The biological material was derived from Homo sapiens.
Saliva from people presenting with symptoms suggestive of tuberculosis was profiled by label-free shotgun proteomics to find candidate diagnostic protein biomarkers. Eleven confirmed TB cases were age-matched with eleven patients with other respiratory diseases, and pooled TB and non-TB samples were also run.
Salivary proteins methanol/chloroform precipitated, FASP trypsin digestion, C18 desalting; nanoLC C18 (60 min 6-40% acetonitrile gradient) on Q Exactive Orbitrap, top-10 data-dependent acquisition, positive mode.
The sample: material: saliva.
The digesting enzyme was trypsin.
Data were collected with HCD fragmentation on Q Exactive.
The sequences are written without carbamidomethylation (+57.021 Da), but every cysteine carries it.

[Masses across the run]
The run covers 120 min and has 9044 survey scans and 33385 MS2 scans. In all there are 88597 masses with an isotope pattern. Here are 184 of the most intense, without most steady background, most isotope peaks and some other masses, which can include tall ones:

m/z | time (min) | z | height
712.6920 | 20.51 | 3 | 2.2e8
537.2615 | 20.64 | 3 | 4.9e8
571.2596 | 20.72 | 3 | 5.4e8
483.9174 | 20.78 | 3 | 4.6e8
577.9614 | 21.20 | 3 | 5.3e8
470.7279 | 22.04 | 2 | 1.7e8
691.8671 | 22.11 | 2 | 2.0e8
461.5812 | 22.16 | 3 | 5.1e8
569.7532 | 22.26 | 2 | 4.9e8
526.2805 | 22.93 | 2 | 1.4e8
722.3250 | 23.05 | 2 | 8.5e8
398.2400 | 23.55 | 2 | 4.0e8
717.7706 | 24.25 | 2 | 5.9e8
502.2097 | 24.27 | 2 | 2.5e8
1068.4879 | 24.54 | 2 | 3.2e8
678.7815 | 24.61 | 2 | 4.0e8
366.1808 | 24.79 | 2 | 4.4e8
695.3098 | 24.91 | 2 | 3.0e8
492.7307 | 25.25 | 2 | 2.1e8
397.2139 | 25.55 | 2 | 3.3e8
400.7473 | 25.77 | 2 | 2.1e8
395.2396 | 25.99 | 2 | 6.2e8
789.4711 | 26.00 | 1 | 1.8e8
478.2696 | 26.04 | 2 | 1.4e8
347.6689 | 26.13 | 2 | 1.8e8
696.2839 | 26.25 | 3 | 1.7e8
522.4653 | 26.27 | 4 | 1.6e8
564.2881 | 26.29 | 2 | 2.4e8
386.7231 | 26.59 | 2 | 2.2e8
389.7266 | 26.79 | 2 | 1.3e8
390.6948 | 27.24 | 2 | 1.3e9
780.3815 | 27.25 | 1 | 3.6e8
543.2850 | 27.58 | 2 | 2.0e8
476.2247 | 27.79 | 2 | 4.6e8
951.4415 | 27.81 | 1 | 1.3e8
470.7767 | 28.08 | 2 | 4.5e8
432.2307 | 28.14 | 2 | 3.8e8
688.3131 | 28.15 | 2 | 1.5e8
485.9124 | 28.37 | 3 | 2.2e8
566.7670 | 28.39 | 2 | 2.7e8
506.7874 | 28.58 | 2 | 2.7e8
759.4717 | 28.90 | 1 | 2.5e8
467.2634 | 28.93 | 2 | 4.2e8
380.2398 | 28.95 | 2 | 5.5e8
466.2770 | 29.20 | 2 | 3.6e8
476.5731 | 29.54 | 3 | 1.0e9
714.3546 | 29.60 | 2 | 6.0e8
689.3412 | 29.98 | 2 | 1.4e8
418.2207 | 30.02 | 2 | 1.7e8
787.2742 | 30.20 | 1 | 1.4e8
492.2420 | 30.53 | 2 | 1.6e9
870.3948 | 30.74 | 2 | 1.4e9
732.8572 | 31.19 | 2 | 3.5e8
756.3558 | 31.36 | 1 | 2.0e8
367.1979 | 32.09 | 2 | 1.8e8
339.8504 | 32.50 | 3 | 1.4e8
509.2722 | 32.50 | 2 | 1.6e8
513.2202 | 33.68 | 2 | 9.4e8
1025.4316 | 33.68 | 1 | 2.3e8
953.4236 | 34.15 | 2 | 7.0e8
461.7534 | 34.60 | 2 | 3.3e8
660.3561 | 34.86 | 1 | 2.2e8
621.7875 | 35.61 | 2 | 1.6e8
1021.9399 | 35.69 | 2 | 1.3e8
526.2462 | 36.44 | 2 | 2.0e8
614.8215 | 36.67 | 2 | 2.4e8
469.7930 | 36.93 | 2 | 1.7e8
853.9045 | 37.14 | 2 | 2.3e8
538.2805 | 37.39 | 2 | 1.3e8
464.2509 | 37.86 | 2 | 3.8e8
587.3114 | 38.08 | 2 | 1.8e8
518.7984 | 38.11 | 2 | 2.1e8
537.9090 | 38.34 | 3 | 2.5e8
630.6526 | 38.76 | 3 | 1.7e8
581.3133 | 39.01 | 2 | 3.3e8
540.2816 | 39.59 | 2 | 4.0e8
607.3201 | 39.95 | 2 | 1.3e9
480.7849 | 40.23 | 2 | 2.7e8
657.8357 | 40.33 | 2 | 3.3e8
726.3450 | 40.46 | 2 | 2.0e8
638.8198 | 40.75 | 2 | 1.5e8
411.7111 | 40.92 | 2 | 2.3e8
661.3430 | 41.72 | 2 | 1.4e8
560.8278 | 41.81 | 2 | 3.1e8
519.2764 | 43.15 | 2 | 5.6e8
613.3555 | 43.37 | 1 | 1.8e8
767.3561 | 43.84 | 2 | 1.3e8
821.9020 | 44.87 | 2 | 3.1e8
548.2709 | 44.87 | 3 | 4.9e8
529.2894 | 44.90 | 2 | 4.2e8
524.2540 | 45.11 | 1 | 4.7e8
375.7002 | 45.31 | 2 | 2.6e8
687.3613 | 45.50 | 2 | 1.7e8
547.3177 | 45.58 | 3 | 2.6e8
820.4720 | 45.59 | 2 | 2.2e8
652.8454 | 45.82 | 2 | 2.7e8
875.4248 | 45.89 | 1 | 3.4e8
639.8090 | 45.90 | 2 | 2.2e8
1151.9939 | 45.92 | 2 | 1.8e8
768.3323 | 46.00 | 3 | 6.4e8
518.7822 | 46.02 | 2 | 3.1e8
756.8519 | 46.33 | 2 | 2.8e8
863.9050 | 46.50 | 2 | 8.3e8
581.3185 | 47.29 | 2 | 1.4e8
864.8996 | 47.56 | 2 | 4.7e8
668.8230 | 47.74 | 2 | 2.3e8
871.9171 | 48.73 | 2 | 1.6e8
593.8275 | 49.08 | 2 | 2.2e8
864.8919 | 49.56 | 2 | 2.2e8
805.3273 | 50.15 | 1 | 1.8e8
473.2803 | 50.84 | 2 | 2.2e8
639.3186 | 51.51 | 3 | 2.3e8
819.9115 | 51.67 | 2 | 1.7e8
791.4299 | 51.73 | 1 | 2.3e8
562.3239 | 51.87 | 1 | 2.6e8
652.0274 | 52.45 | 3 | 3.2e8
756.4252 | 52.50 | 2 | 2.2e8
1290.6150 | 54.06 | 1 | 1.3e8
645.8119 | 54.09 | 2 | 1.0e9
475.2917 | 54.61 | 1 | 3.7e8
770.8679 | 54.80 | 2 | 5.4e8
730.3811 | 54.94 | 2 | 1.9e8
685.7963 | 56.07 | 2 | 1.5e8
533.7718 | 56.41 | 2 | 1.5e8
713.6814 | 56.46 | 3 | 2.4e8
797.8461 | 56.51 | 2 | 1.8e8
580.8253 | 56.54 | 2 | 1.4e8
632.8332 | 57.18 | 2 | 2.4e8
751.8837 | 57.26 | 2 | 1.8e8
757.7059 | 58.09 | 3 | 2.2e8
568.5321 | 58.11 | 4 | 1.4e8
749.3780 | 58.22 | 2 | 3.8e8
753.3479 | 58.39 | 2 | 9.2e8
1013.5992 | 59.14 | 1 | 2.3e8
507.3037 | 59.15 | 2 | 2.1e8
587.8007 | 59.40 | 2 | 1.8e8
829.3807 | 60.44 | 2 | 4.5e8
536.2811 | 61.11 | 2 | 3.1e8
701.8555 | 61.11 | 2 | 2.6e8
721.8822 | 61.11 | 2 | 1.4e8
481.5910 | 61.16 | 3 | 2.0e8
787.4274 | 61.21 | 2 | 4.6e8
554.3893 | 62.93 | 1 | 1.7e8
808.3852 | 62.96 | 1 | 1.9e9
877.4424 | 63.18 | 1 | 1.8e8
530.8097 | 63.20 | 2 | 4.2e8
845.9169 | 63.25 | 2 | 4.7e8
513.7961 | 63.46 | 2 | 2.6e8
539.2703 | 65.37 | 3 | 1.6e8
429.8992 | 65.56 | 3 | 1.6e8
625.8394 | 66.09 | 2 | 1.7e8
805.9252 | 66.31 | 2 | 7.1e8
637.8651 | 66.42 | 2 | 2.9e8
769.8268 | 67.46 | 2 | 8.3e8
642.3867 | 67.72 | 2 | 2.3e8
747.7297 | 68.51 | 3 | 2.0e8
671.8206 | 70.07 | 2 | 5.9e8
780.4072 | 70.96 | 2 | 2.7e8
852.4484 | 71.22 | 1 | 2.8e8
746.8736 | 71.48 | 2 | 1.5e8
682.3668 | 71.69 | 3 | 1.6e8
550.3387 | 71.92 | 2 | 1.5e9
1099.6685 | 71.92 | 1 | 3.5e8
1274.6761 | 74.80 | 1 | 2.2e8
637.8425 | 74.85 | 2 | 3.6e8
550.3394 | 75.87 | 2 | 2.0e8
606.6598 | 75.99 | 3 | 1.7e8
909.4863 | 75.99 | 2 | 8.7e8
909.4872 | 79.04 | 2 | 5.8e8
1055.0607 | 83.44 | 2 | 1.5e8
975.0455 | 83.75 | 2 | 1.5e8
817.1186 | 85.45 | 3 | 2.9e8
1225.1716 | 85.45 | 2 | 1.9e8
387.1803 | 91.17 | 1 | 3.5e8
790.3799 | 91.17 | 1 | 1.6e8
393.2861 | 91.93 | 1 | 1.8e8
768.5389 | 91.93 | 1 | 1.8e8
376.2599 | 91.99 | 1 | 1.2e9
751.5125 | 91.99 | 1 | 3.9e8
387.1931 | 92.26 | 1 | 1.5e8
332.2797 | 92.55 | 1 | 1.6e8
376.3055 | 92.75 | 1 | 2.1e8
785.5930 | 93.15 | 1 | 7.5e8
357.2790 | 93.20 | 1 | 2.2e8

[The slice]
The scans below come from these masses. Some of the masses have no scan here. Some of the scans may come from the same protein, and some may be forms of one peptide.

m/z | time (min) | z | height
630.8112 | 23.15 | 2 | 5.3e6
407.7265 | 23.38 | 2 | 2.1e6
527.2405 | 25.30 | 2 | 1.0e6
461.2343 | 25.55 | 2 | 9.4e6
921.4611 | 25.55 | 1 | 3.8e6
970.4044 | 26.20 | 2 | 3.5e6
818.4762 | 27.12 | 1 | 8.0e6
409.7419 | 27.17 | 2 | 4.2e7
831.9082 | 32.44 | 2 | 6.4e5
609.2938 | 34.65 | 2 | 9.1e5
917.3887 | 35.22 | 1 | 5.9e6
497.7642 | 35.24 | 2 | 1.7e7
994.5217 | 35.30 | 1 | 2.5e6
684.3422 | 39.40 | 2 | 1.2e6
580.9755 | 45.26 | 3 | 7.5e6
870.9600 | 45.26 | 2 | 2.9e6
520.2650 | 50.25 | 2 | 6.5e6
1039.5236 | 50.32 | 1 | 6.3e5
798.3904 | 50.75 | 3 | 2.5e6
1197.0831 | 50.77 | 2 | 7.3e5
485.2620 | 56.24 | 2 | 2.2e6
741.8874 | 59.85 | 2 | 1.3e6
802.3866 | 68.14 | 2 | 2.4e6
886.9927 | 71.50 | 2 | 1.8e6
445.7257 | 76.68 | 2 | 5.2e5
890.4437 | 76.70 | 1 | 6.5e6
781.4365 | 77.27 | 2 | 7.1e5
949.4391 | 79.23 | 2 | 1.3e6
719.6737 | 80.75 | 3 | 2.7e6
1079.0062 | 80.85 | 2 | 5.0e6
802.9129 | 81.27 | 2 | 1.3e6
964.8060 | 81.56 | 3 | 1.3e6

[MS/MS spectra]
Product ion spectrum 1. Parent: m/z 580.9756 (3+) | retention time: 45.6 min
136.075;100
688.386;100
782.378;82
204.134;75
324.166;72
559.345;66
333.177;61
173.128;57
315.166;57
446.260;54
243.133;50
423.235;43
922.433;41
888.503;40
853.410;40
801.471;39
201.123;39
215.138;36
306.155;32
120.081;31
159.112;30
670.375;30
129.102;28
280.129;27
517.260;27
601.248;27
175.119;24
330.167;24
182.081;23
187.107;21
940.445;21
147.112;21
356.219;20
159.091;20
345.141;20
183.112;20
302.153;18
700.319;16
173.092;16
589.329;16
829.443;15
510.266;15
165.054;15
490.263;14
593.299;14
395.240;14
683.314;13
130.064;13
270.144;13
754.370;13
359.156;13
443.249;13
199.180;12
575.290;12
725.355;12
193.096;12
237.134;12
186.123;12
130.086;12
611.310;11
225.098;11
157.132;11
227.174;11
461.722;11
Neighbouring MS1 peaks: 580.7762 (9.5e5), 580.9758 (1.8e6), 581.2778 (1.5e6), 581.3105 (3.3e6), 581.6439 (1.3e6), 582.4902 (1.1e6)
Matches:
  VSHVSTGGGASLELLEGK, probability 99%
From: Phosphoglycerate kinase 1 (PGK1, P00558) (or a close relative)
Marked peaks: 129.10 is y(1)-H2O, 130.09 is y(1)-NH3, 147.11 is y(1), 159.11 is a(2), 173.13 is int(SL-CO), 183.11 is int(SL-H2O), 186.12 is y(2)-H2O, 187.11 is b(2), 199.18 is int(LL-CO), 201.12 is int(SL), 204.13 is y(2), 215.14 is int(LE-CO), 225.10 is int(SH), 227.17 is int(LL), 237.13 is int(HV), 243.13 is int(LE), 315.17 is y(3)-H2O, 324.17 is b(3), 330.17 is int(SLE), 333.18 is y(3), 356.22 is int(LEL), 395.24 is a(4), 423.24 is b(4), 443.25 is int(SLEL), 446.26 is y(4), 461.72 is b(11)-H2O++, 510.27 is b(5), 559.35 is y(5), 593.30 is b(6)-H2O, 611.31 is b(6), 670.38 is y(6)-H2O, 688.39 is y(6), 725.36 is b(8), 782.38 is b(9), 801.47 is y(7), 853.41 is b(10), 888.50 is y(8), 922.43 is b(11)-H2O, 940.45 is b(11)

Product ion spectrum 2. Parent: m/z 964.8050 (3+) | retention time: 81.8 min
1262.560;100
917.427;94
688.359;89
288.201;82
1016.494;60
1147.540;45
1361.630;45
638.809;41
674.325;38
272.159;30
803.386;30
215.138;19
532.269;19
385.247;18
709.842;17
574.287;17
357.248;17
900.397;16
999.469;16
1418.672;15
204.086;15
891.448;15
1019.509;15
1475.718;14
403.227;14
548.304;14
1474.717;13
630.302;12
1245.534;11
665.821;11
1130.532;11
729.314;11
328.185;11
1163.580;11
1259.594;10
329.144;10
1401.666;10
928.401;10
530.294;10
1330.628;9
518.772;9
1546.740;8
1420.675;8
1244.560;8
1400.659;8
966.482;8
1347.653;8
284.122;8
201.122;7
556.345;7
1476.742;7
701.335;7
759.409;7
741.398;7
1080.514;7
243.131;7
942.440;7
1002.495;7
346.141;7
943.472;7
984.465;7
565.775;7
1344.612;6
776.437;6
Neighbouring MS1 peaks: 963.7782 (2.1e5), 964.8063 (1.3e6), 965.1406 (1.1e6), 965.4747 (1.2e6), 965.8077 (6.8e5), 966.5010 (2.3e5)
Matches:
  TLGLYGK[+43.0058]DQQEAALVDMVNDGVEDLR, probability 90%
From: Glutathione S-transferase P (GSTP1, P09211)
Marked peaks: 215.14 is b(2), 272.16 is b(3), 288.20 is y(2), 328.19 is int(LVD), 329.14 is int(QEA), 346.14 is int(VDM), 357.25 is a(4), 385.25 is b(4), 403.23 is y(3), 530.29 is b(5)-H2O, 532.27 is y(4), 548.30 is b(5), 565.78 is b(10)-NH3++, 574.29 is b(10)++, 630.30 is b(11)-NH3++, 638.81 is b(11)++, 674.33 is b(12)++, 688.36 is y(6), 701.34 is b(13)-NH3++, 709.84 is b(13)++, 803.39 is y(7), 891.45 is b(8), 900.40 is y(8)-NH3, 917.43 is y(8), 999.47 is y(9)-NH3, 1016.49 is y(9), 1019.51 is b(9), 1130.53 is b(10)-NH3, 1147.54 is y(10), 1244.56 is y(11)-H2O, 1245.53 is y(11)-NH3, 1259.59 is b(11)-NH3, 1262.56 is y(11), 1330.63 is b(12)-NH3, 1344.61 is y(12)-NH3, 1347.65 is b(12), 1361.63 is y(12), 1400.66 is b(13)-H2O, 1401.67 is b(13)-NH3, 1418.67 is b(13), 1474.72 is y(13), 1475.72 is y(13) isotope

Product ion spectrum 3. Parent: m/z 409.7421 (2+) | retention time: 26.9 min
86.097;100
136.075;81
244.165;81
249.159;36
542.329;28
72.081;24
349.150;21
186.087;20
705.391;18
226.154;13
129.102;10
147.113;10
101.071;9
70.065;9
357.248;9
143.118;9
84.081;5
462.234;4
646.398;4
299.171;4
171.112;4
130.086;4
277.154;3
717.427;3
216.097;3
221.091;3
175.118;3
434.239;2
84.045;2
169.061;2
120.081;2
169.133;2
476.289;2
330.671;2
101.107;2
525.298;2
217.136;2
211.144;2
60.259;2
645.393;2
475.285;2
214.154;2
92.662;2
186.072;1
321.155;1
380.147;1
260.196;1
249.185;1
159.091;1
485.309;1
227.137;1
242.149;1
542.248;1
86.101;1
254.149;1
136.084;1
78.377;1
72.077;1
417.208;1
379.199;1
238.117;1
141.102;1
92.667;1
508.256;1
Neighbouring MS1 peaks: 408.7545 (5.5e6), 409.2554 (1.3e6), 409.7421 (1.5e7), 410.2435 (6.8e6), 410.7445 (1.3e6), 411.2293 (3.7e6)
Matches:
  LYGQLPK, probability 99%
From: Glutathione S-transferase P (GSTP1, P09211)
Marked peaks: 70.07 is imm. P, 84.05 is imm. Q-NH3, 84.08 is imm. K-NH3, 86.10 is imm. L/I, 101.07 is imm. Q, 101.11 is imm. K, 129.10 is y(1)-H2O, 130.09 is y(1)-NH3, 136.08 is imm. Y, 147.11 is y(1), 186.09 is int(GQ), 211.14 is int(LP), 214.15 is int(QL-CO), 221.09 is int(YG), 226.15 is y(2)-H2O, 227.14 is y(2)-NH3, 242.15 is int(QL), 244.17 is y(2), 249.16 is a(2), 277.15 is b(2), 299.17 is int(GQL), 349.15 is int(YGQ), 357.25 is y(3), 434.24 is a(4), 462.23 is b(4), 485.31 is y(4), 525.30 is y(5)-NH3, 542.33 is y(5), 705.39 is y(6)

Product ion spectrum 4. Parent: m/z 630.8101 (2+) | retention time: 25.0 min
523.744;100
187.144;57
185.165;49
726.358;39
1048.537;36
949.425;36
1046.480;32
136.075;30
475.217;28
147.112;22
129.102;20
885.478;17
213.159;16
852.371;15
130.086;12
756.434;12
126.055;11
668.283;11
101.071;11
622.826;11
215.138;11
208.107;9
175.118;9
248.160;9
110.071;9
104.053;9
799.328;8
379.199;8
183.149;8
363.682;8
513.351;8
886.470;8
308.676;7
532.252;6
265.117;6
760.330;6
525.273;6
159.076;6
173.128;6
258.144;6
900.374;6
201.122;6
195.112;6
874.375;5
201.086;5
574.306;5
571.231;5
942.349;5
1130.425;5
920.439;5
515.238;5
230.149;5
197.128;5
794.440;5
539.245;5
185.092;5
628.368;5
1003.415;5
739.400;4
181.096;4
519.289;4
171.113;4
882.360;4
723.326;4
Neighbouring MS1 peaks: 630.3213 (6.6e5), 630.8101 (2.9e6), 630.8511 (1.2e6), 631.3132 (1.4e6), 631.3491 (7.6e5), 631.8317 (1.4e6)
Matches:
  TLPPSQEEMTK, probability 99%
From: Immunoglobulin heavy constant gamma 4 (IGHG4, P01861)
Marked peaks: 101.07 is imm. Q, 104.05 is imm. M, 129.10 is y(1)-H2O, 130.09 is y(1)-NH3, 147.11 is y(1), 185.09 is int(PS), 187.14 is a(2), 195.11 is int(PP), 197.13 is b(2)-H2O, 215.14 is b(2), 230.15 is y(2)-H2O, 248.16 is y(2), 379.20 is y(3), 475.22 is y(8)++, 523.74 is y(9)++, 539.25 is int(PPSQE), 571.23 is int(PSQEE), 668.28 is int(PPSQEE), 852.37 is y(7), 949.43 is y(8), 1046.48 is y(9)

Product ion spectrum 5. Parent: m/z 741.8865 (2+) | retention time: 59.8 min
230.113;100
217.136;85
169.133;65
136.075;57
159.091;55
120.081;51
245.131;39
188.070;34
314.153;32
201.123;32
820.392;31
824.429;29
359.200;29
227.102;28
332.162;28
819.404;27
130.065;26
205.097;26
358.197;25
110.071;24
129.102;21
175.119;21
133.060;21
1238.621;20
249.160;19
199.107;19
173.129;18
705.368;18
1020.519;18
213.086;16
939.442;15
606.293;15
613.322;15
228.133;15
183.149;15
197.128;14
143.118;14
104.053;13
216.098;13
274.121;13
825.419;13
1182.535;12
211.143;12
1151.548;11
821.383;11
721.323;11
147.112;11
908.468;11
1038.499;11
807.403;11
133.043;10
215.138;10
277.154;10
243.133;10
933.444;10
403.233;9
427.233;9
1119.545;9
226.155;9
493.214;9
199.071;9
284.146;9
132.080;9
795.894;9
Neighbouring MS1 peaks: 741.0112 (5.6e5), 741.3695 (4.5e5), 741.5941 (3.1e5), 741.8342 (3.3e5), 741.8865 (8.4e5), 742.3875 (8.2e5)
Matches:
  IMSLVDPNHSGLVT, probability 85%
From: Alpha-actinin-4 (ACTN4, O43707)
Marked peaks: 104.05 is imm. M, 110.07 is imm. H, 201.12 is y(2)-H2O, 217.14 is a(2), 245.13 is b(2), 314.15 is b(3)-H2O, 332.16 is b(3), 427.23 is b(4)-H2O, 493.21 is int(PNHSG), 606.29 is int(PNHSGL), 613.32 is y(6), 807.40 is y(8)-NH3, 824.43 is y(8), 939.44 is y(9), 1020.52 is y(10)-H2O, 1151.55 is b(11), 1238.62 is y(12)

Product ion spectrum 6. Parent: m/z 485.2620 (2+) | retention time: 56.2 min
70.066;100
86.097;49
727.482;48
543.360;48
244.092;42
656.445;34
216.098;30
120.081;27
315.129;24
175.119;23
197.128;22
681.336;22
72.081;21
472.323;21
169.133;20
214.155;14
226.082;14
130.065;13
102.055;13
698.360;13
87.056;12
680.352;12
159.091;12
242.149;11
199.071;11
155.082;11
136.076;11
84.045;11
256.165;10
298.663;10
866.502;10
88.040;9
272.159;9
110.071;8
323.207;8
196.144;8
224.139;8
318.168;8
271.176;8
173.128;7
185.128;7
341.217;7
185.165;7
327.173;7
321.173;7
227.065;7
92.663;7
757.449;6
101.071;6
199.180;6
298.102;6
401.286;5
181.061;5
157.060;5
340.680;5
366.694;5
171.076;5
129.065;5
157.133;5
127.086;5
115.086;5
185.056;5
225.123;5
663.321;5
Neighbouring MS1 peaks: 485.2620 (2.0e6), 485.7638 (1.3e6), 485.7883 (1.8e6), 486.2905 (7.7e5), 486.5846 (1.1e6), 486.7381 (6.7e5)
Matches:
  QIVWNGPVG, probability 35%
From: Phosphoglycerate kinase 1 (PGK1, P00558), if the peptide is right
Marked peaks: 70.07 is imm. P, 72.08 is imm. V, 84.05 is imm. Q-NH3, 86.10 is imm. L/I, 87.06 is imm. N, 101.07 is a(1), 159.09 is imm. W, 214.16 is a(2), 224.14 is b(2)-H2O, 225.12 is b(2)-NH3, 242.15 is b(2), 272.16 is y(3), 323.21 is b(3)-H2O, 341.22 is b(3), 680.35 is b(6)-H2O, 681.34 is b(6)-NH3, 698.36 is b(6)

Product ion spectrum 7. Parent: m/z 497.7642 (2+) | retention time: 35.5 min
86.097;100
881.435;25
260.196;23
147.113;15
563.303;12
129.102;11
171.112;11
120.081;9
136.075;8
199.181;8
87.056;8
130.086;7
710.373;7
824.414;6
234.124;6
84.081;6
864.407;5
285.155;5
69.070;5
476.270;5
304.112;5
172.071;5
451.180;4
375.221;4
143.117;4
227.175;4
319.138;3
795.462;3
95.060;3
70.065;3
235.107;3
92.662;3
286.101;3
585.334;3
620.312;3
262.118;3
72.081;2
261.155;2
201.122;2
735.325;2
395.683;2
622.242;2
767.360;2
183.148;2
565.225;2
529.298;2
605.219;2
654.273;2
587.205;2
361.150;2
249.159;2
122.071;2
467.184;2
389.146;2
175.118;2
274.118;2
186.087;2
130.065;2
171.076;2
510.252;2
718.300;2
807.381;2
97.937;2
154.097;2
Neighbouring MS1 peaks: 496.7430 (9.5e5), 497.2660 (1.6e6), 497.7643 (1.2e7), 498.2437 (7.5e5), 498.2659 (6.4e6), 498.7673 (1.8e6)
Matches:
  IGNFSTDIK, probability 99%
From: Plastin-2 (LCP1, P13796)
Marked peaks: 84.08 is imm. K-NH3, 86.10 is imm. L/I, 87.06 is imm. N, 120.08 is imm. F, 129.10 is y(1)-H2O, 130.09 is y(1)-NH3, 143.12 is a(2), 147.11 is y(1), 171.11 is b(2), 172.07 is int(GN), 234.12 is int(NF-CO), 235.11 is int(FS), 260.20 is y(2), 262.12 is int(NF), 285.16 is b(3), 286.10 is int(STD-H2O), 304.11 is int(STD), 319.14 is int(GNF), 375.22 is y(3), 451.18 is int(FSTD), 476.27 is y(4), 563.30 is y(5), 710.37 is y(6), 718.30 is b(7)-NH3, 735.33 is b(7), 807.38 is y(7)-NH3, 824.41 is y(7), 864.41 is y(8)-NH3, 881.44 is y(8)

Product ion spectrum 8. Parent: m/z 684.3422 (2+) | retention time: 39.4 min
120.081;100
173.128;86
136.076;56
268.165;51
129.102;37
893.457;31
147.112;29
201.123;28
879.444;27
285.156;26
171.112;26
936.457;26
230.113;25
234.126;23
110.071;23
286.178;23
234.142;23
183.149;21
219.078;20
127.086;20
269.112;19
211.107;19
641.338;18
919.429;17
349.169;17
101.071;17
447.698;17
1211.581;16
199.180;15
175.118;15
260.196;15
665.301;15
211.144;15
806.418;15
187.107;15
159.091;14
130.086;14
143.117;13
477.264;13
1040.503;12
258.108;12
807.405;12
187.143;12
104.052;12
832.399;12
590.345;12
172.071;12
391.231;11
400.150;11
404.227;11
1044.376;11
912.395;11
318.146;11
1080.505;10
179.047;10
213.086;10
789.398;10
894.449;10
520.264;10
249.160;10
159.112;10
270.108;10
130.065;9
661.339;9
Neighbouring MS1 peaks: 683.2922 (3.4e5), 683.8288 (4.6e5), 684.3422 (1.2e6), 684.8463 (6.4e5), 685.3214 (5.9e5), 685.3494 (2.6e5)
Matches: no confident match

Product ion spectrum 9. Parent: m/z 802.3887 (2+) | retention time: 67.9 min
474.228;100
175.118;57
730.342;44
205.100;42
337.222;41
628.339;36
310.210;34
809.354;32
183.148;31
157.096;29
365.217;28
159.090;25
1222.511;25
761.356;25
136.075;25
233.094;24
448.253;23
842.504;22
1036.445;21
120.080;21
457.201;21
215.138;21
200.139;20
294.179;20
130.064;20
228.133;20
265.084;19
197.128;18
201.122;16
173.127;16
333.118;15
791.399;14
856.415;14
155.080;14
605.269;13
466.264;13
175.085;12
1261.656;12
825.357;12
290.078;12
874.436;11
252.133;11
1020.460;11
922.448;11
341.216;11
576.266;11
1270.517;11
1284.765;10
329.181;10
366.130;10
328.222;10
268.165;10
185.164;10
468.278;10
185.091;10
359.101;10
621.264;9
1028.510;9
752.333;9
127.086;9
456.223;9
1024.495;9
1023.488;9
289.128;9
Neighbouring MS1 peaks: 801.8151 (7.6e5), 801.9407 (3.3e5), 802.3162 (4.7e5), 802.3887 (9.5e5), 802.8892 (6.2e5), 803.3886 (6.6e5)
Matches:
  LTLVCESAPGPITMD, probability 90%
From: Rho GDP-dissociation inhibitor 2 (ARHGDIB, P52566)
Marked peaks: 197.13 is b(2)-H2O, 215.14 is b(2), 265.08 is y(2), 310.21 is b(3)-H2O, 328.22 is b(3), 366.13 is y(3), 576.27 is y(5), 730.34 is y(7), 856.42 is b(8)-H2O, 874.44 is b(8), 1028.51 is b(10)

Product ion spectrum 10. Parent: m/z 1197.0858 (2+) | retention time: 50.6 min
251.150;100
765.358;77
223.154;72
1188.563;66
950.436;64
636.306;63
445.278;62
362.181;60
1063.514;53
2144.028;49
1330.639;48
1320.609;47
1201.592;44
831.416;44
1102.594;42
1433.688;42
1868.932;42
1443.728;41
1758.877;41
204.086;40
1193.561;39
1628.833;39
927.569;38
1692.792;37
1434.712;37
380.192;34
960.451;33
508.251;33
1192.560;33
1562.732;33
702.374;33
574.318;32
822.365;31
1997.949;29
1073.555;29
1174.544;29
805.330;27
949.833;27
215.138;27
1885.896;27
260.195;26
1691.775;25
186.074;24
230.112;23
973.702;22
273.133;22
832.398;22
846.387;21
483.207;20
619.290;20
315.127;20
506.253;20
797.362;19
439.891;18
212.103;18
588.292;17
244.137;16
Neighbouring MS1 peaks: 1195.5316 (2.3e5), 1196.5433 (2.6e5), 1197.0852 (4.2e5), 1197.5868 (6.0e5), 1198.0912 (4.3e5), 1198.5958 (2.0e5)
Matches:
  HLEQQEGQLEQLEEQEGQLK, probability 99%
From: Involucrin (IVL, P07476)
Marked peaks: 223.15 is a(2), 251.15 is b(2), 260.20 is y(2), 315.13 is int(QEG), 362.18 is b(3)-H2O, 380.19 is b(3), 445.28 is y(4), 508.25 is b(4), 574.32 is y(5), 619.29 is b(5)-NH3, 636.31 is b(5), 702.37 is y(6), 765.36 is b(6), 805.33 is b(7)-NH3, 822.37 is b(7), 831.42 is y(7), 846.39 is b(14)++, 950.44 is b(8), 960.45 is y(8), 1063.51 is b(9), 1073.56 is y(9), 1174.54 is b(10)-H2O, 1188.56 is p-NH3++, 1192.56 is b(10), 1193.56 is b(10) isotope, 1201.59 is y(10), 1320.61 is b(11), 1330.64 is y(11), 1433.69 is b(12), 1443.73 is y(12), 1562.73 is b(13), 1628.83 is y(14), 1691.78 is b(14), 1692.79 is b(14) isotope, 1885.90 is y(16)

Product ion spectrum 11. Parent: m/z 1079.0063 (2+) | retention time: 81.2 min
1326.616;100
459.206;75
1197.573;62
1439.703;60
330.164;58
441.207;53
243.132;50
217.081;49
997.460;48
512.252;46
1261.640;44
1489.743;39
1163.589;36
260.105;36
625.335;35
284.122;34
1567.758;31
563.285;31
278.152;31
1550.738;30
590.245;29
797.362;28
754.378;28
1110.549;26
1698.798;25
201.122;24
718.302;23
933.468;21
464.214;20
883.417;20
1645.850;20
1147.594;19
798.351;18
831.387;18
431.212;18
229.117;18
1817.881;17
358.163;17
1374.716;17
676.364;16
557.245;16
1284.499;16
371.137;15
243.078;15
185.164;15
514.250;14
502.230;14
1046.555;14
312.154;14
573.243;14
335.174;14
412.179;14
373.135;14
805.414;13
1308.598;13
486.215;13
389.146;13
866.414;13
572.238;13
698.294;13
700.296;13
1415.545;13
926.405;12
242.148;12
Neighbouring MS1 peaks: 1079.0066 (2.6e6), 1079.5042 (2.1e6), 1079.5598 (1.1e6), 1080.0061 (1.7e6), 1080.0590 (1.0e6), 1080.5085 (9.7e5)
Matches:
  TDLEMQIESLNEELAYMK, probability 99%
From: Keratin, type I cytoskeletal 13 (KRT13, P13646) (or a close relative), a common contaminant
Marked peaks: 201.12 is int(SL), 217.08 is b(2), 229.12 is int(DL), 242.15 is int(QI), 243.13 is int(LE), 260.11 is int(MQ), 278.15 is y(2), 312.15 is b(3)-H2O, 330.16 is b(3), 371.14 is int(EMQ-H2O), 373.14 is int(NEE), 389.15 is int(EMQ), 431.21 is a(4), 459.21 is b(4), 486.22 is int(LNEE), 502.23 is int(LEMQ), 512.25 is y(4), 572.24 is b(5)-H2O, 590.25 is b(5), 625.34 is y(5), 700.30 is b(6)-H2O, 718.30 is b(6), 754.38 is y(6), 831.39 is b(7), 883.42 is y(7), 997.46 is y(8), 1110.55 is y(9), 1197.57 is y(10), 1308.60 is y(11)-H2O, 1326.62 is y(11), 1439.70 is y(12), 1550.74 is y(13)-NH3, 1567.76 is y(13), 1698.80 is y(14)

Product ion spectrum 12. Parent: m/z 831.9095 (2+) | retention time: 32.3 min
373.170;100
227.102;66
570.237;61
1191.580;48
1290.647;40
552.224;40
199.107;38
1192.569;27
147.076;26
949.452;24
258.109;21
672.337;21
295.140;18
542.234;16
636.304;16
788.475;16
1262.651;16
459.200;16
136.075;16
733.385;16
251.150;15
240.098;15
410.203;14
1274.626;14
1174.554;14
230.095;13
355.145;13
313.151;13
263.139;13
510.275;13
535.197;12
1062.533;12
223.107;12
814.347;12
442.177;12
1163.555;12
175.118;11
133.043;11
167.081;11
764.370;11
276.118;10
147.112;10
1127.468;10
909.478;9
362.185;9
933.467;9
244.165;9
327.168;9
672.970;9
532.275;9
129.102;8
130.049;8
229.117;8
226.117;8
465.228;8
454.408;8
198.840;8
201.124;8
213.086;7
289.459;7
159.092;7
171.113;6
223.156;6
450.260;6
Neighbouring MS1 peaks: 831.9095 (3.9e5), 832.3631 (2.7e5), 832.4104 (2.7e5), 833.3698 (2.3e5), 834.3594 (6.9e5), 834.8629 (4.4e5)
Matches:
  HLEQQQGQLEVPEQ, probability 99%
From: Involucrin (IVL, P07476)
Marked peaks: 130.05 is y(1)-NH3, 147.08 is y(1), 223.16 is a(2), 251.15 is b(2), 258.11 is y(2)-H2O, 276.12 is y(2), 362.19 is b(3)-H2O, 373.17 is y(3), 636.30 is b(5), 764.37 is b(6), 949.45 is b(8), 1062.53 is b(9), 1174.55 is b(10)-NH3, 1191.58 is b(10), 1262.65 is a(11), 1290.65 is b(11)

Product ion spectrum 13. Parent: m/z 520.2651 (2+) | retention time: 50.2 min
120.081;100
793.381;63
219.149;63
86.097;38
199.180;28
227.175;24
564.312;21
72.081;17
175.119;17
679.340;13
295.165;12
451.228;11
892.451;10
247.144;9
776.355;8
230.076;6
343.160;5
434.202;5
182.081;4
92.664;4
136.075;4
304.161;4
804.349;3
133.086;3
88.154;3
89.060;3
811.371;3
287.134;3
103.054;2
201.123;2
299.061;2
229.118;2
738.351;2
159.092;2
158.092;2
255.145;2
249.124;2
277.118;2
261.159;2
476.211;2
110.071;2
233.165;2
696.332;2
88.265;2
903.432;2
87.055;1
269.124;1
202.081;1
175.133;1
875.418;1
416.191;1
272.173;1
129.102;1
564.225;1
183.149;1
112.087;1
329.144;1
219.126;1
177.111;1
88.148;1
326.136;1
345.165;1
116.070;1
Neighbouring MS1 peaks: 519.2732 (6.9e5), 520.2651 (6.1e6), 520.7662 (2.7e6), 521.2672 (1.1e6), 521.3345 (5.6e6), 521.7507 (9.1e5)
Matches:
  FVNDIFER, probability 99%
From: Histone H2B type 3-B (H2BC26, Q8N257) (or a close relative)
Marked peaks: 72.08 is imm. V, 86.10 is imm. L/I, 87.06 is imm. N, 112.09 is imm. R-NH3, 120.08 is imm. F, 158.09 is y(1)-NH3, 175.12 is y(1), 201.12 is int(DI-CO), 202.08 is int(ND-CO), 219.15 is a(2), 229.12 is int(DI), 230.08 is int(ND), 233.17 is int(IF-CO), 247.14 is b(2), 249.12 is int(FE-CO), 261.16 is int(IF), 277.12 is int(FE), 287.13 is y(2)-NH3, 304.16 is y(2), 329.14 is int(VND), 343.16 is int(NDI), 434.20 is y(3)-NH3, 451.23 is y(3), 476.21 is b(4), 564.31 is y(4), 679.34 is y(5), 776.36 is y(6)-NH3, 793.38 is y(6), 875.42 is y(7)-NH3, 892.45 is y(7)

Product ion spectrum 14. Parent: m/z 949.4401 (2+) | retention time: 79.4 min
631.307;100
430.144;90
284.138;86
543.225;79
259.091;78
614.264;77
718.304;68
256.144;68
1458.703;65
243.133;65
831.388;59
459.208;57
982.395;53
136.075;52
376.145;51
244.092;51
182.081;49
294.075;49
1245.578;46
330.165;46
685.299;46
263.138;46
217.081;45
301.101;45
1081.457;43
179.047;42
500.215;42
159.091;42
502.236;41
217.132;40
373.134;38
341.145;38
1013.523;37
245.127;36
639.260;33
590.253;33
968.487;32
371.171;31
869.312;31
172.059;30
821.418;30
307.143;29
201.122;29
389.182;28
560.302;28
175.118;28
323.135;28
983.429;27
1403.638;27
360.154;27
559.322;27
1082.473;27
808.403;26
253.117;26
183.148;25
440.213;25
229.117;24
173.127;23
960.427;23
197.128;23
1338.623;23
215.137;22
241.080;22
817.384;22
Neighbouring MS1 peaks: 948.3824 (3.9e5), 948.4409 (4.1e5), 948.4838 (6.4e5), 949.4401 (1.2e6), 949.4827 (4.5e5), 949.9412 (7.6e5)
Against scan 11, this peptide measures about 259.13 Da lighter. The peaks in common include scan 11's b(2), b(3), b(4), b(5), b(6) and b(7). Moved by the same mass: scan 11's y(4) to 253.12 (y(2) here).
Matches:
  TDLEMQIESLNEELAY, probability 99%
From: Keratin, type I cytoskeletal 13 (KRT13, P13646) (or a close relative), a common contaminant
Marked peaks: 136.08 is imm. Y, 182.08 is y(1), 217.08 is b(2), 253.12 is y(2), 330.17 is b(3), 459.21 is b(4), 590.25 is b(5), 718.30 is b(6), 831.39 is b(7), 960.43 is b(8), 1403.64 is b(12)

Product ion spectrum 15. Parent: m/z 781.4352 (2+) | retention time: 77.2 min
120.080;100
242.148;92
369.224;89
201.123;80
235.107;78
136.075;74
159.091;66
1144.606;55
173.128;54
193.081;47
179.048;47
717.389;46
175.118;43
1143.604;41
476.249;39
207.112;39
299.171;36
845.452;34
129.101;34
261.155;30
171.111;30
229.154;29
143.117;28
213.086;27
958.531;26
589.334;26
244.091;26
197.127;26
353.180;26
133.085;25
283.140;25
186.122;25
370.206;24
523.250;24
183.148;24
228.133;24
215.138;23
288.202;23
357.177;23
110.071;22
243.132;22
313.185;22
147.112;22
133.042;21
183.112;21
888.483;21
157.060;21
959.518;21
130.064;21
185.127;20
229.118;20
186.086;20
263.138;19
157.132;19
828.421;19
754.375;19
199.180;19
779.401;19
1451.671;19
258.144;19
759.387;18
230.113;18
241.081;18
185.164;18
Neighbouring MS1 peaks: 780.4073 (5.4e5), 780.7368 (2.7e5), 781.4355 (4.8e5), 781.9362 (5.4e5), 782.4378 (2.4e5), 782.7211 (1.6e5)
Matches:
  YALQLQQIQGLISS, probability 99%
From: Keratin, type I cytoskeletal 13 (KRT13, P13646) (or a close relative), a common contaminant
Marked peaks: 136.08 is imm. Y, 193.08 is y(2), 207.11 is a(2), 235.11 is b(2), 299.17 is int(IQG), 313.19 is int(ALQ), 370.21 is int(QLQ), 476.25 is b(4), 589.33 is b(5), 717.39 is b(6), 828.42 is b(7)-NH3, 845.45 is b(7), 958.53 is b(8), 1143.60 is b(10), 1144.61 is b(10) isotope

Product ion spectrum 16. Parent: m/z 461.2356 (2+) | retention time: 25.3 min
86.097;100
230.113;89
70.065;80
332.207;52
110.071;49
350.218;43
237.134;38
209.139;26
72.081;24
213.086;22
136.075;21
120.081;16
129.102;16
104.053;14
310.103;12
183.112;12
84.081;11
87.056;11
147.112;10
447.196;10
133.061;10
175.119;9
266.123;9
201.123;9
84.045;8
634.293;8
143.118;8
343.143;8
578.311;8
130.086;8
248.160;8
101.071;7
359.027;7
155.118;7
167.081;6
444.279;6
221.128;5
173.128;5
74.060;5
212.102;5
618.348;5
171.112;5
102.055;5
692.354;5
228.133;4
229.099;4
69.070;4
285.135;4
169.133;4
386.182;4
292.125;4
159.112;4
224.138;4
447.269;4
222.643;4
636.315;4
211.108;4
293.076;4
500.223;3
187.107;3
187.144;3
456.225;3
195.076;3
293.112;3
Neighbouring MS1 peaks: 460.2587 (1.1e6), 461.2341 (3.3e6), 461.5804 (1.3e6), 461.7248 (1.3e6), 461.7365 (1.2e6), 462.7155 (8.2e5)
Matches:
  HVIPMNPN, probability 98%
From: Plastin-2 (LCP1, P13796) (or a close relative)
Marked peaks: 70.07 is imm. P, 72.08 is imm. V, 86.10 is imm. L/I, 87.06 is imm. N, 104.05 is imm. M, 110.07 is imm. H, 133.06 is y(1), 209.14 is a(2), 212.10 is y(2)-H2O, 213.09 is y(2)-NH3, 224.14 is b(4)++, 229.10 is int(PM), 230.11 is y(2), 237.13 is b(2), 332.21 is b(3)-H2O, 343.14 is int(PMN), 350.22 is b(3), 447.27 is b(4), 456.23 is int(IPMN), 578.31 is b(5), 692.35 is b(6)

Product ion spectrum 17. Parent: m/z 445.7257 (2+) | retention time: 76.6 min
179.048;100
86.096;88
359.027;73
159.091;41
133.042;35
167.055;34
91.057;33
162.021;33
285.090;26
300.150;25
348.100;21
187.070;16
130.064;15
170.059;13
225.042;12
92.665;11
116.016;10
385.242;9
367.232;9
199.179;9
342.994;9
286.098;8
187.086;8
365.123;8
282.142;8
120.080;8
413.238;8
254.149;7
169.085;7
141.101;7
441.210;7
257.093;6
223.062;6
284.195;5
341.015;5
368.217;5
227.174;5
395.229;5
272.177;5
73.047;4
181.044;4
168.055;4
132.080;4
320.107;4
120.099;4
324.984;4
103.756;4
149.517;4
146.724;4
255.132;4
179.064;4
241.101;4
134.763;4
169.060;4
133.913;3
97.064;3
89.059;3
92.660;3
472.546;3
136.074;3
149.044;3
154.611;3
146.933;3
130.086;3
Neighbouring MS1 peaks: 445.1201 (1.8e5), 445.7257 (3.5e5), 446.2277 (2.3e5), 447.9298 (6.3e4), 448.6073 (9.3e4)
Matches:
  EGLLLWC, probability 95%
From: Alpha-actinin-4 (ACTN4, O43707) (or a close relative)
Marked peaks: 86.10 is imm. L/I, 133.04 is imm. C(cam), 159.09 is imm. W, 169.06 is b(2)-H2O, 179.05 is y(1), 187.07 is b(2), 282.14 is b(3)-H2O, 284.20 is int(GLL), 300.15 is b(3), 365.12 is y(2), 385.24 is a(4), 395.23 is b(4)-H2O, 413.24 is b(4)

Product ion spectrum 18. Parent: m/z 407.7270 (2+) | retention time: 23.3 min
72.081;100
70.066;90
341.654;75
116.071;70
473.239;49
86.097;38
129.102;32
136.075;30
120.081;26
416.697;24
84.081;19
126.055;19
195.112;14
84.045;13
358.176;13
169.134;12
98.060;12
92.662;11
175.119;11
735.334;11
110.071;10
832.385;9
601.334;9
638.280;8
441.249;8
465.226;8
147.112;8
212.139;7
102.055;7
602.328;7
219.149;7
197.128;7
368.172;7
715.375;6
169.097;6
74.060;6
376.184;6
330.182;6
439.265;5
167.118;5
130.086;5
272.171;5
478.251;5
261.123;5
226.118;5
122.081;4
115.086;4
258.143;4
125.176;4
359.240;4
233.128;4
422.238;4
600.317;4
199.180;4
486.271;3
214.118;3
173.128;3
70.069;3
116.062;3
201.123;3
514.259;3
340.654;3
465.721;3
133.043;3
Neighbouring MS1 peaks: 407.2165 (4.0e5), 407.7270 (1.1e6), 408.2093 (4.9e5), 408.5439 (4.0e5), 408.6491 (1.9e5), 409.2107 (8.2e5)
Matches:
  VNKPPYP, probability 98%
From: Plastin-2 (LCP1, P13796) (or a close relative)
Marked peaks: 70.07 is imm. P, 72.08 is imm. V, 84.08 is imm. K-NH3, 98.06 is y(1)-H2O, 116.07 is y(1), 136.08 is imm. Y, 167.12 is int(PP-CO), 195.11 is int(PP), 214.12 is b(2), 261.12 is y(2)-H2O, 358.18 is y(3)-H2O, 376.18 is y(3), 422.24 is b(4)-NH3, 439.27 is b(4), 473.24 is y(4), 486.27 is int(KPPY), 601.33 is y(5), 715.38 is y(6)

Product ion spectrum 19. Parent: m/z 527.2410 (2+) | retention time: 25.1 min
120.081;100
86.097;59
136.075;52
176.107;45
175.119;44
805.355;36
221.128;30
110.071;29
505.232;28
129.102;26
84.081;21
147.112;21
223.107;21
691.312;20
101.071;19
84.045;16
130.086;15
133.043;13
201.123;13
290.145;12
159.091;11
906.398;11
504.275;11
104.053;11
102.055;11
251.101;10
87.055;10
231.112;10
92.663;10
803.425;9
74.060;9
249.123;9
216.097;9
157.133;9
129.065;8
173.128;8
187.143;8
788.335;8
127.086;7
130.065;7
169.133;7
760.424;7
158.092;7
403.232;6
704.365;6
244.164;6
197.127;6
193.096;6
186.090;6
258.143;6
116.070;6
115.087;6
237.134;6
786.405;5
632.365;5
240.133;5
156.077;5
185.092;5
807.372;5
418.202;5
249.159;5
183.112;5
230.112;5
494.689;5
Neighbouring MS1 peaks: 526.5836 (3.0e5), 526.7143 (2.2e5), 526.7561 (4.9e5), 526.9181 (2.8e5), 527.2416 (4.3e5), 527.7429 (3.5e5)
Matches:
  FTNWSQDR, probability 99%
From: Chitinase-3-like protein 2 (CHI3L2, Q15782)
Marked peaks: 74.06 is imm. T, 84.05 is imm. Q-NH3, 87.06 is imm. N, 101.07 is imm. Q, 120.08 is imm. F, 158.09 is y(1)-NH3, 159.09 is imm. W, 175.12 is y(1), 221.13 is a(2), 231.11 is b(2)-H2O, 249.12 is b(2), 290.15 is y(2), 418.20 is y(3), 505.23 is y(4), 691.31 is y(5), 788.34 is y(6)-NH3, 805.36 is y(6), 906.40 is y(7)

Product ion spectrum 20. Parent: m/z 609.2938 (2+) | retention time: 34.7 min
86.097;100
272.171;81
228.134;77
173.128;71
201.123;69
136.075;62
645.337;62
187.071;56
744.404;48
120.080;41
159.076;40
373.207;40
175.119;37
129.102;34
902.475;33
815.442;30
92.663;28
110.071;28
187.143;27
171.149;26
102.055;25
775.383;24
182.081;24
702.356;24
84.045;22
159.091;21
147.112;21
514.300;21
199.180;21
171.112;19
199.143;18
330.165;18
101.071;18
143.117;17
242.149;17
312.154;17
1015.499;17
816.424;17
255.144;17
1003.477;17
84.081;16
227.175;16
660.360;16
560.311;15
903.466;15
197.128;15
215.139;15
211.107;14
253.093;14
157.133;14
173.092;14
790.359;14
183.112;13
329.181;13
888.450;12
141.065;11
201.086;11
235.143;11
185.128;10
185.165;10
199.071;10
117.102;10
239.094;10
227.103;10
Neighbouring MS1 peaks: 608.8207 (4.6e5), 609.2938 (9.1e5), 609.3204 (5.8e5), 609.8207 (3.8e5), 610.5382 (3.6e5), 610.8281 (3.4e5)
Matches:
  GEESAVMLEPR, probability 99%
From: Carboxypeptidase Q (CPQ, Q9Y646)
Marked peaks: 84.05 is imm. E-H2O, 86.10 is imm. L/I, 102.06 is imm. E, 159.08 is a(2), 175.12 is y(1), 187.07 is b(2), 255.14 is y(2)-NH3, 272.17 is y(2), 514.30 is y(4), 645.34 is y(5), 744.40 is y(6), 815.44 is y(7), 902.48 is y(8)

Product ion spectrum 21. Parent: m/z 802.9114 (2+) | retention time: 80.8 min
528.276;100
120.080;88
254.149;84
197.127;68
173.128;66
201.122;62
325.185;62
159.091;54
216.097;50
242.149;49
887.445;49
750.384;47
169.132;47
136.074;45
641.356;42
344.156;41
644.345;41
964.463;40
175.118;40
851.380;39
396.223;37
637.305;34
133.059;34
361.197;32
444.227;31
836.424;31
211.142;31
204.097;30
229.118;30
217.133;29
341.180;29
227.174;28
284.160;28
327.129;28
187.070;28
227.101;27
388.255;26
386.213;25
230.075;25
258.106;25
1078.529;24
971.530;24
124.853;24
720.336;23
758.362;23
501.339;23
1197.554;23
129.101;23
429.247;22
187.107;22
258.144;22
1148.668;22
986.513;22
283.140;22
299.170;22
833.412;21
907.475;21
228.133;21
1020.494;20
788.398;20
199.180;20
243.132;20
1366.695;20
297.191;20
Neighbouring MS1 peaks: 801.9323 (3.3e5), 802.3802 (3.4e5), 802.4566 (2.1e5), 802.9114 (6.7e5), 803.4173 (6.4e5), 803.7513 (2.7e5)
Matches:
  LAMQEFMILPVGAAN, probability 99%
From: Alpha-enolase (ENO1, P06733)
Marked peaks: 120.08 is imm. F, 133.06 is y(1), 187.07 is y(2)-NH3, 204.10 is y(2), 228.13 is int(VGA), 254.15 is int(PVG), 258.11 is y(3)-NH3, 299.17 is int(VGAA), 325.19 is int(PVGA), 396.22 is int(PVGAA), 444.23 is b(4), 528.28 is y(6), 641.36 is y(7), 720.34 is b(6), 851.38 is b(7), 964.46 is b(8)

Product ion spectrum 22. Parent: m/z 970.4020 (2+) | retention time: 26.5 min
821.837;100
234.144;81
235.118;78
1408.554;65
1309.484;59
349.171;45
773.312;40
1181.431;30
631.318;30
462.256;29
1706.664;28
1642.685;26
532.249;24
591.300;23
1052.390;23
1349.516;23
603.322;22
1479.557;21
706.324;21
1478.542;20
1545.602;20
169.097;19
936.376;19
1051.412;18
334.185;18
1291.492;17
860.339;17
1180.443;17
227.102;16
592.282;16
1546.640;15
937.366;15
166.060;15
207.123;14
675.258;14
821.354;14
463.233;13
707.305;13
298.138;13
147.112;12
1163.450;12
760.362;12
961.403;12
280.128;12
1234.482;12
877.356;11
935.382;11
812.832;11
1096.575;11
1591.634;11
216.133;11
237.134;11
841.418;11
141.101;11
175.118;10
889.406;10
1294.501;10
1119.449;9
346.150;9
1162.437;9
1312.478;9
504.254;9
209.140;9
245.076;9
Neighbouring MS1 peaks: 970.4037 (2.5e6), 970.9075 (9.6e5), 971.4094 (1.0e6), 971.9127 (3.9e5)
Matches:
  APEPHVEEDDDDELDSK, probability 99%
From: Rho GDP-dissociation inhibitor 2 (ARHGDIB, P52566)
Marked peaks: 141.10 is a(2), 147.11 is y(1), 169.10 is b(2), 207.12 is int(PH-CO), 209.14 is int(HV-CO), 216.13 is y(2)-H2O, 227.10 is int(PE), 234.14 is y(2), 235.12 is int(PH), 237.13 is int(HV), 245.08 is int(ED), 280.13 is b(3)-H2O, 298.14 is b(3), 334.19 is int(PHV), 349.17 is y(3), 462.26 is y(4), 504.25 is a(5), 532.25 is b(5), 591.30 is y(5), 603.32 is a(6), 631.32 is b(6), 675.26 is b(12)++, 706.32 is y(6), 760.36 is b(7), 773.31 is y(13)++, 812.83 is y(14)-H2O++, 821.35 is y(7), 821.84 is y(14)++, 877.36 is y(15)-H2O++, 889.41 is b(8), 936.38 is y(8), 961.40 is p-H2O++, 1051.41 is y(9), 1119.45 is b(10), 1162.44 is y(10)-H2O, 1180.44 is y(10), 1234.48 is b(11), 1291.49 is y(11)-H2O, 1309.48 is y(11), 1349.52 is b(12), 1408.55 is y(12), 1478.54 is b(13), 1479.56 is b(13) isotope, 1545.60 is y(13), 1591.63 is b(14), 1642.69 is y(14), 1706.66 is b(15)

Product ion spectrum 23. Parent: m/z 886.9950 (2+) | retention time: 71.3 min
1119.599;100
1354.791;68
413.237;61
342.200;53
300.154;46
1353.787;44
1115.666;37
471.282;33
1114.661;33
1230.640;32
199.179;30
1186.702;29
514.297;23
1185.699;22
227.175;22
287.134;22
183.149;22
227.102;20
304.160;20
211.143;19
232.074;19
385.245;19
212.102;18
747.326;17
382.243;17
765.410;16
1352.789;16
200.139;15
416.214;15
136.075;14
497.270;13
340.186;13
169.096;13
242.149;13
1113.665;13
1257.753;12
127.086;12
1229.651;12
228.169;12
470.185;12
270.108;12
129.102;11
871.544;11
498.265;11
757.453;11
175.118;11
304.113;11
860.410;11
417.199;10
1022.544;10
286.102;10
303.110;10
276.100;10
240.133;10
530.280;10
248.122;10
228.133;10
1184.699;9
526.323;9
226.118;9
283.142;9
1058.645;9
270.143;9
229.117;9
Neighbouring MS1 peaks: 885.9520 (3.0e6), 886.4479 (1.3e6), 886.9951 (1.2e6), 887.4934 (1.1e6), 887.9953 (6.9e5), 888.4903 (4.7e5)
Matches:
  LIDAIQPGSINYDLLK, probability 90%
From: Plastin-2 (LCP1, P13796)
Marked peaks: 129.10 is y(1)-H2O, 136.08 is imm. Y, 199.18 is a(2), 227.18 is b(2), 300.15 is int(IDA), 342.20 is b(3), 385.25 is a(4), 413.24 is b(4), 471.28 is y(4)-NH3, 526.32 is b(5), 765.41 is y(6), 1022.54 is y(9), 1119.60 is y(10), 1229.65 is y(11)-H2O, 1230.64 is y(11)-NH3

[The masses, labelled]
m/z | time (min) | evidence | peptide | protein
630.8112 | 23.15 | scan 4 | TLPPSQEEMTK | IGHG4
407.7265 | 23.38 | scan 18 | VNKPPYP | LCP1 (or a close relative)
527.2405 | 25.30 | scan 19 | FTNWSQDR | CHI3L2
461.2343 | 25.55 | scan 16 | HVIPMNPN | LCP1 (or a close relative)
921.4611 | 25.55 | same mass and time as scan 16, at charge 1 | HVIPMNPN | LCP1 (or a close relative)
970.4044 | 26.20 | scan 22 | APEPHVEEDDDDELDSK | ARHGDIB
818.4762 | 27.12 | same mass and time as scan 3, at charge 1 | LYGQLPK | GSTP1
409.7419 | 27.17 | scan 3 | LYGQLPK | GSTP1
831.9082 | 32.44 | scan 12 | HLEQQQGQLEVPEQ | IVL
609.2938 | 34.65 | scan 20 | GEESAVMLEPR | CPQ
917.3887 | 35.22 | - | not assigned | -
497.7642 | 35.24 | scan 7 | IGNFSTDIK | LCP1
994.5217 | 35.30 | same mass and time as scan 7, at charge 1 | IGNFSTDIK | LCP1
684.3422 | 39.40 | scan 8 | not assigned | -
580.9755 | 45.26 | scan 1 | VSHVSTGGGASLELLEGK | PGK1 (or a close relative)
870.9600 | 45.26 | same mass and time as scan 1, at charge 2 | VSHVSTGGGASLELLEGK | PGK1 (or a close relative)
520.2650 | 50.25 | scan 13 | FVNDIFER | H2BC26 (or a close relative)
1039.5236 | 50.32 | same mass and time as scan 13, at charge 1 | FVNDIFER | H2BC26 (or a close relative)
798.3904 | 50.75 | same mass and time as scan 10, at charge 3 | HLEQQEGQLEQLEEQEGQLK | IVL
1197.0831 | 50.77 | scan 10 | HLEQQEGQLEQLEEQEGQLK | IVL
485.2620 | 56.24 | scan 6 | QIVWNGPVG (only a guess) | PGK1, if the peptide is right
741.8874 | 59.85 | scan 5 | IMSLVDPNHSGLVT | ACTN4
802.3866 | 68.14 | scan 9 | LTLVCESAPGPITMD | ARHGDIB
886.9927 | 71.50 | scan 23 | LIDAIQPGSINYDLLK | LCP1
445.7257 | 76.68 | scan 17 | EGLLLWC | ACTN4 (or a close relative)
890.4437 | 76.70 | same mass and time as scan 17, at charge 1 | EGLLLWC | ACTN4 (or a close relative)
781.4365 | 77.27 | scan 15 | YALQLQQIQGLISS | KRT13 (or a close relative), a contaminant
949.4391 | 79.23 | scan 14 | TDLEMQIESLNEELAY | KRT13 (or a close relative), a contaminant
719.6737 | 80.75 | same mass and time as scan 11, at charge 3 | TDLEMQIESLNEELAYMK | KRT13 (or a close relative), a contaminant
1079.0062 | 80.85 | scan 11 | TDLEMQIESLNEELAYMK | KRT13 (or a close relative), a contaminant
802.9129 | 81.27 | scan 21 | LAMQEFMILPVGAAN | ENO1
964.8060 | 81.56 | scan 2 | TLGLYGK[+43.0058]DQQEAALVDMVNDGVEDLR | GSTP1

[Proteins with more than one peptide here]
- Scans 2 and 3: 2 peptides of Glutathione S-transferase P (GSTP1, P09211). These scans cover residues 49-55 and 76-101 of its 210 residues.
- Scans 5 and 17: 2 peptides of Alpha-actinin-4 (ACTN4, O43707). These scans cover residues 167-173 and 814-827 of its 911 residues. 1 of the peptides could also come from a close relative.
- Scans 7, 16, 18 and 23: 4 peptides of Plastin-2 (LCP1, P13796). These scans cover residues 142-149, 286-294, 442-448 and 555-570 of its 627 residues. 2 of the peptides could also come from a close relative.
- Scans 9 and 22: 2 peptides of Rho GDP-dissociation inhibitor 2 (ARHGDIB, P52566). These scans cover residues 5-21 and 72-86 of its 201 residues.
- Scans 10 and 12: 2 peptides of Involucrin (IVL, P07476). These scans cover residues 325-344 and 442-455 of its 585 residues.
- Scans 11, 14 and 15: 3 peptides of Keratin, type I cytoskeletal 13 (KRT13, P13646), a common contaminant. These scans cover residues 223-240 and 356-369 of its 458 residues. 2 of the peptides could also come from a close relative.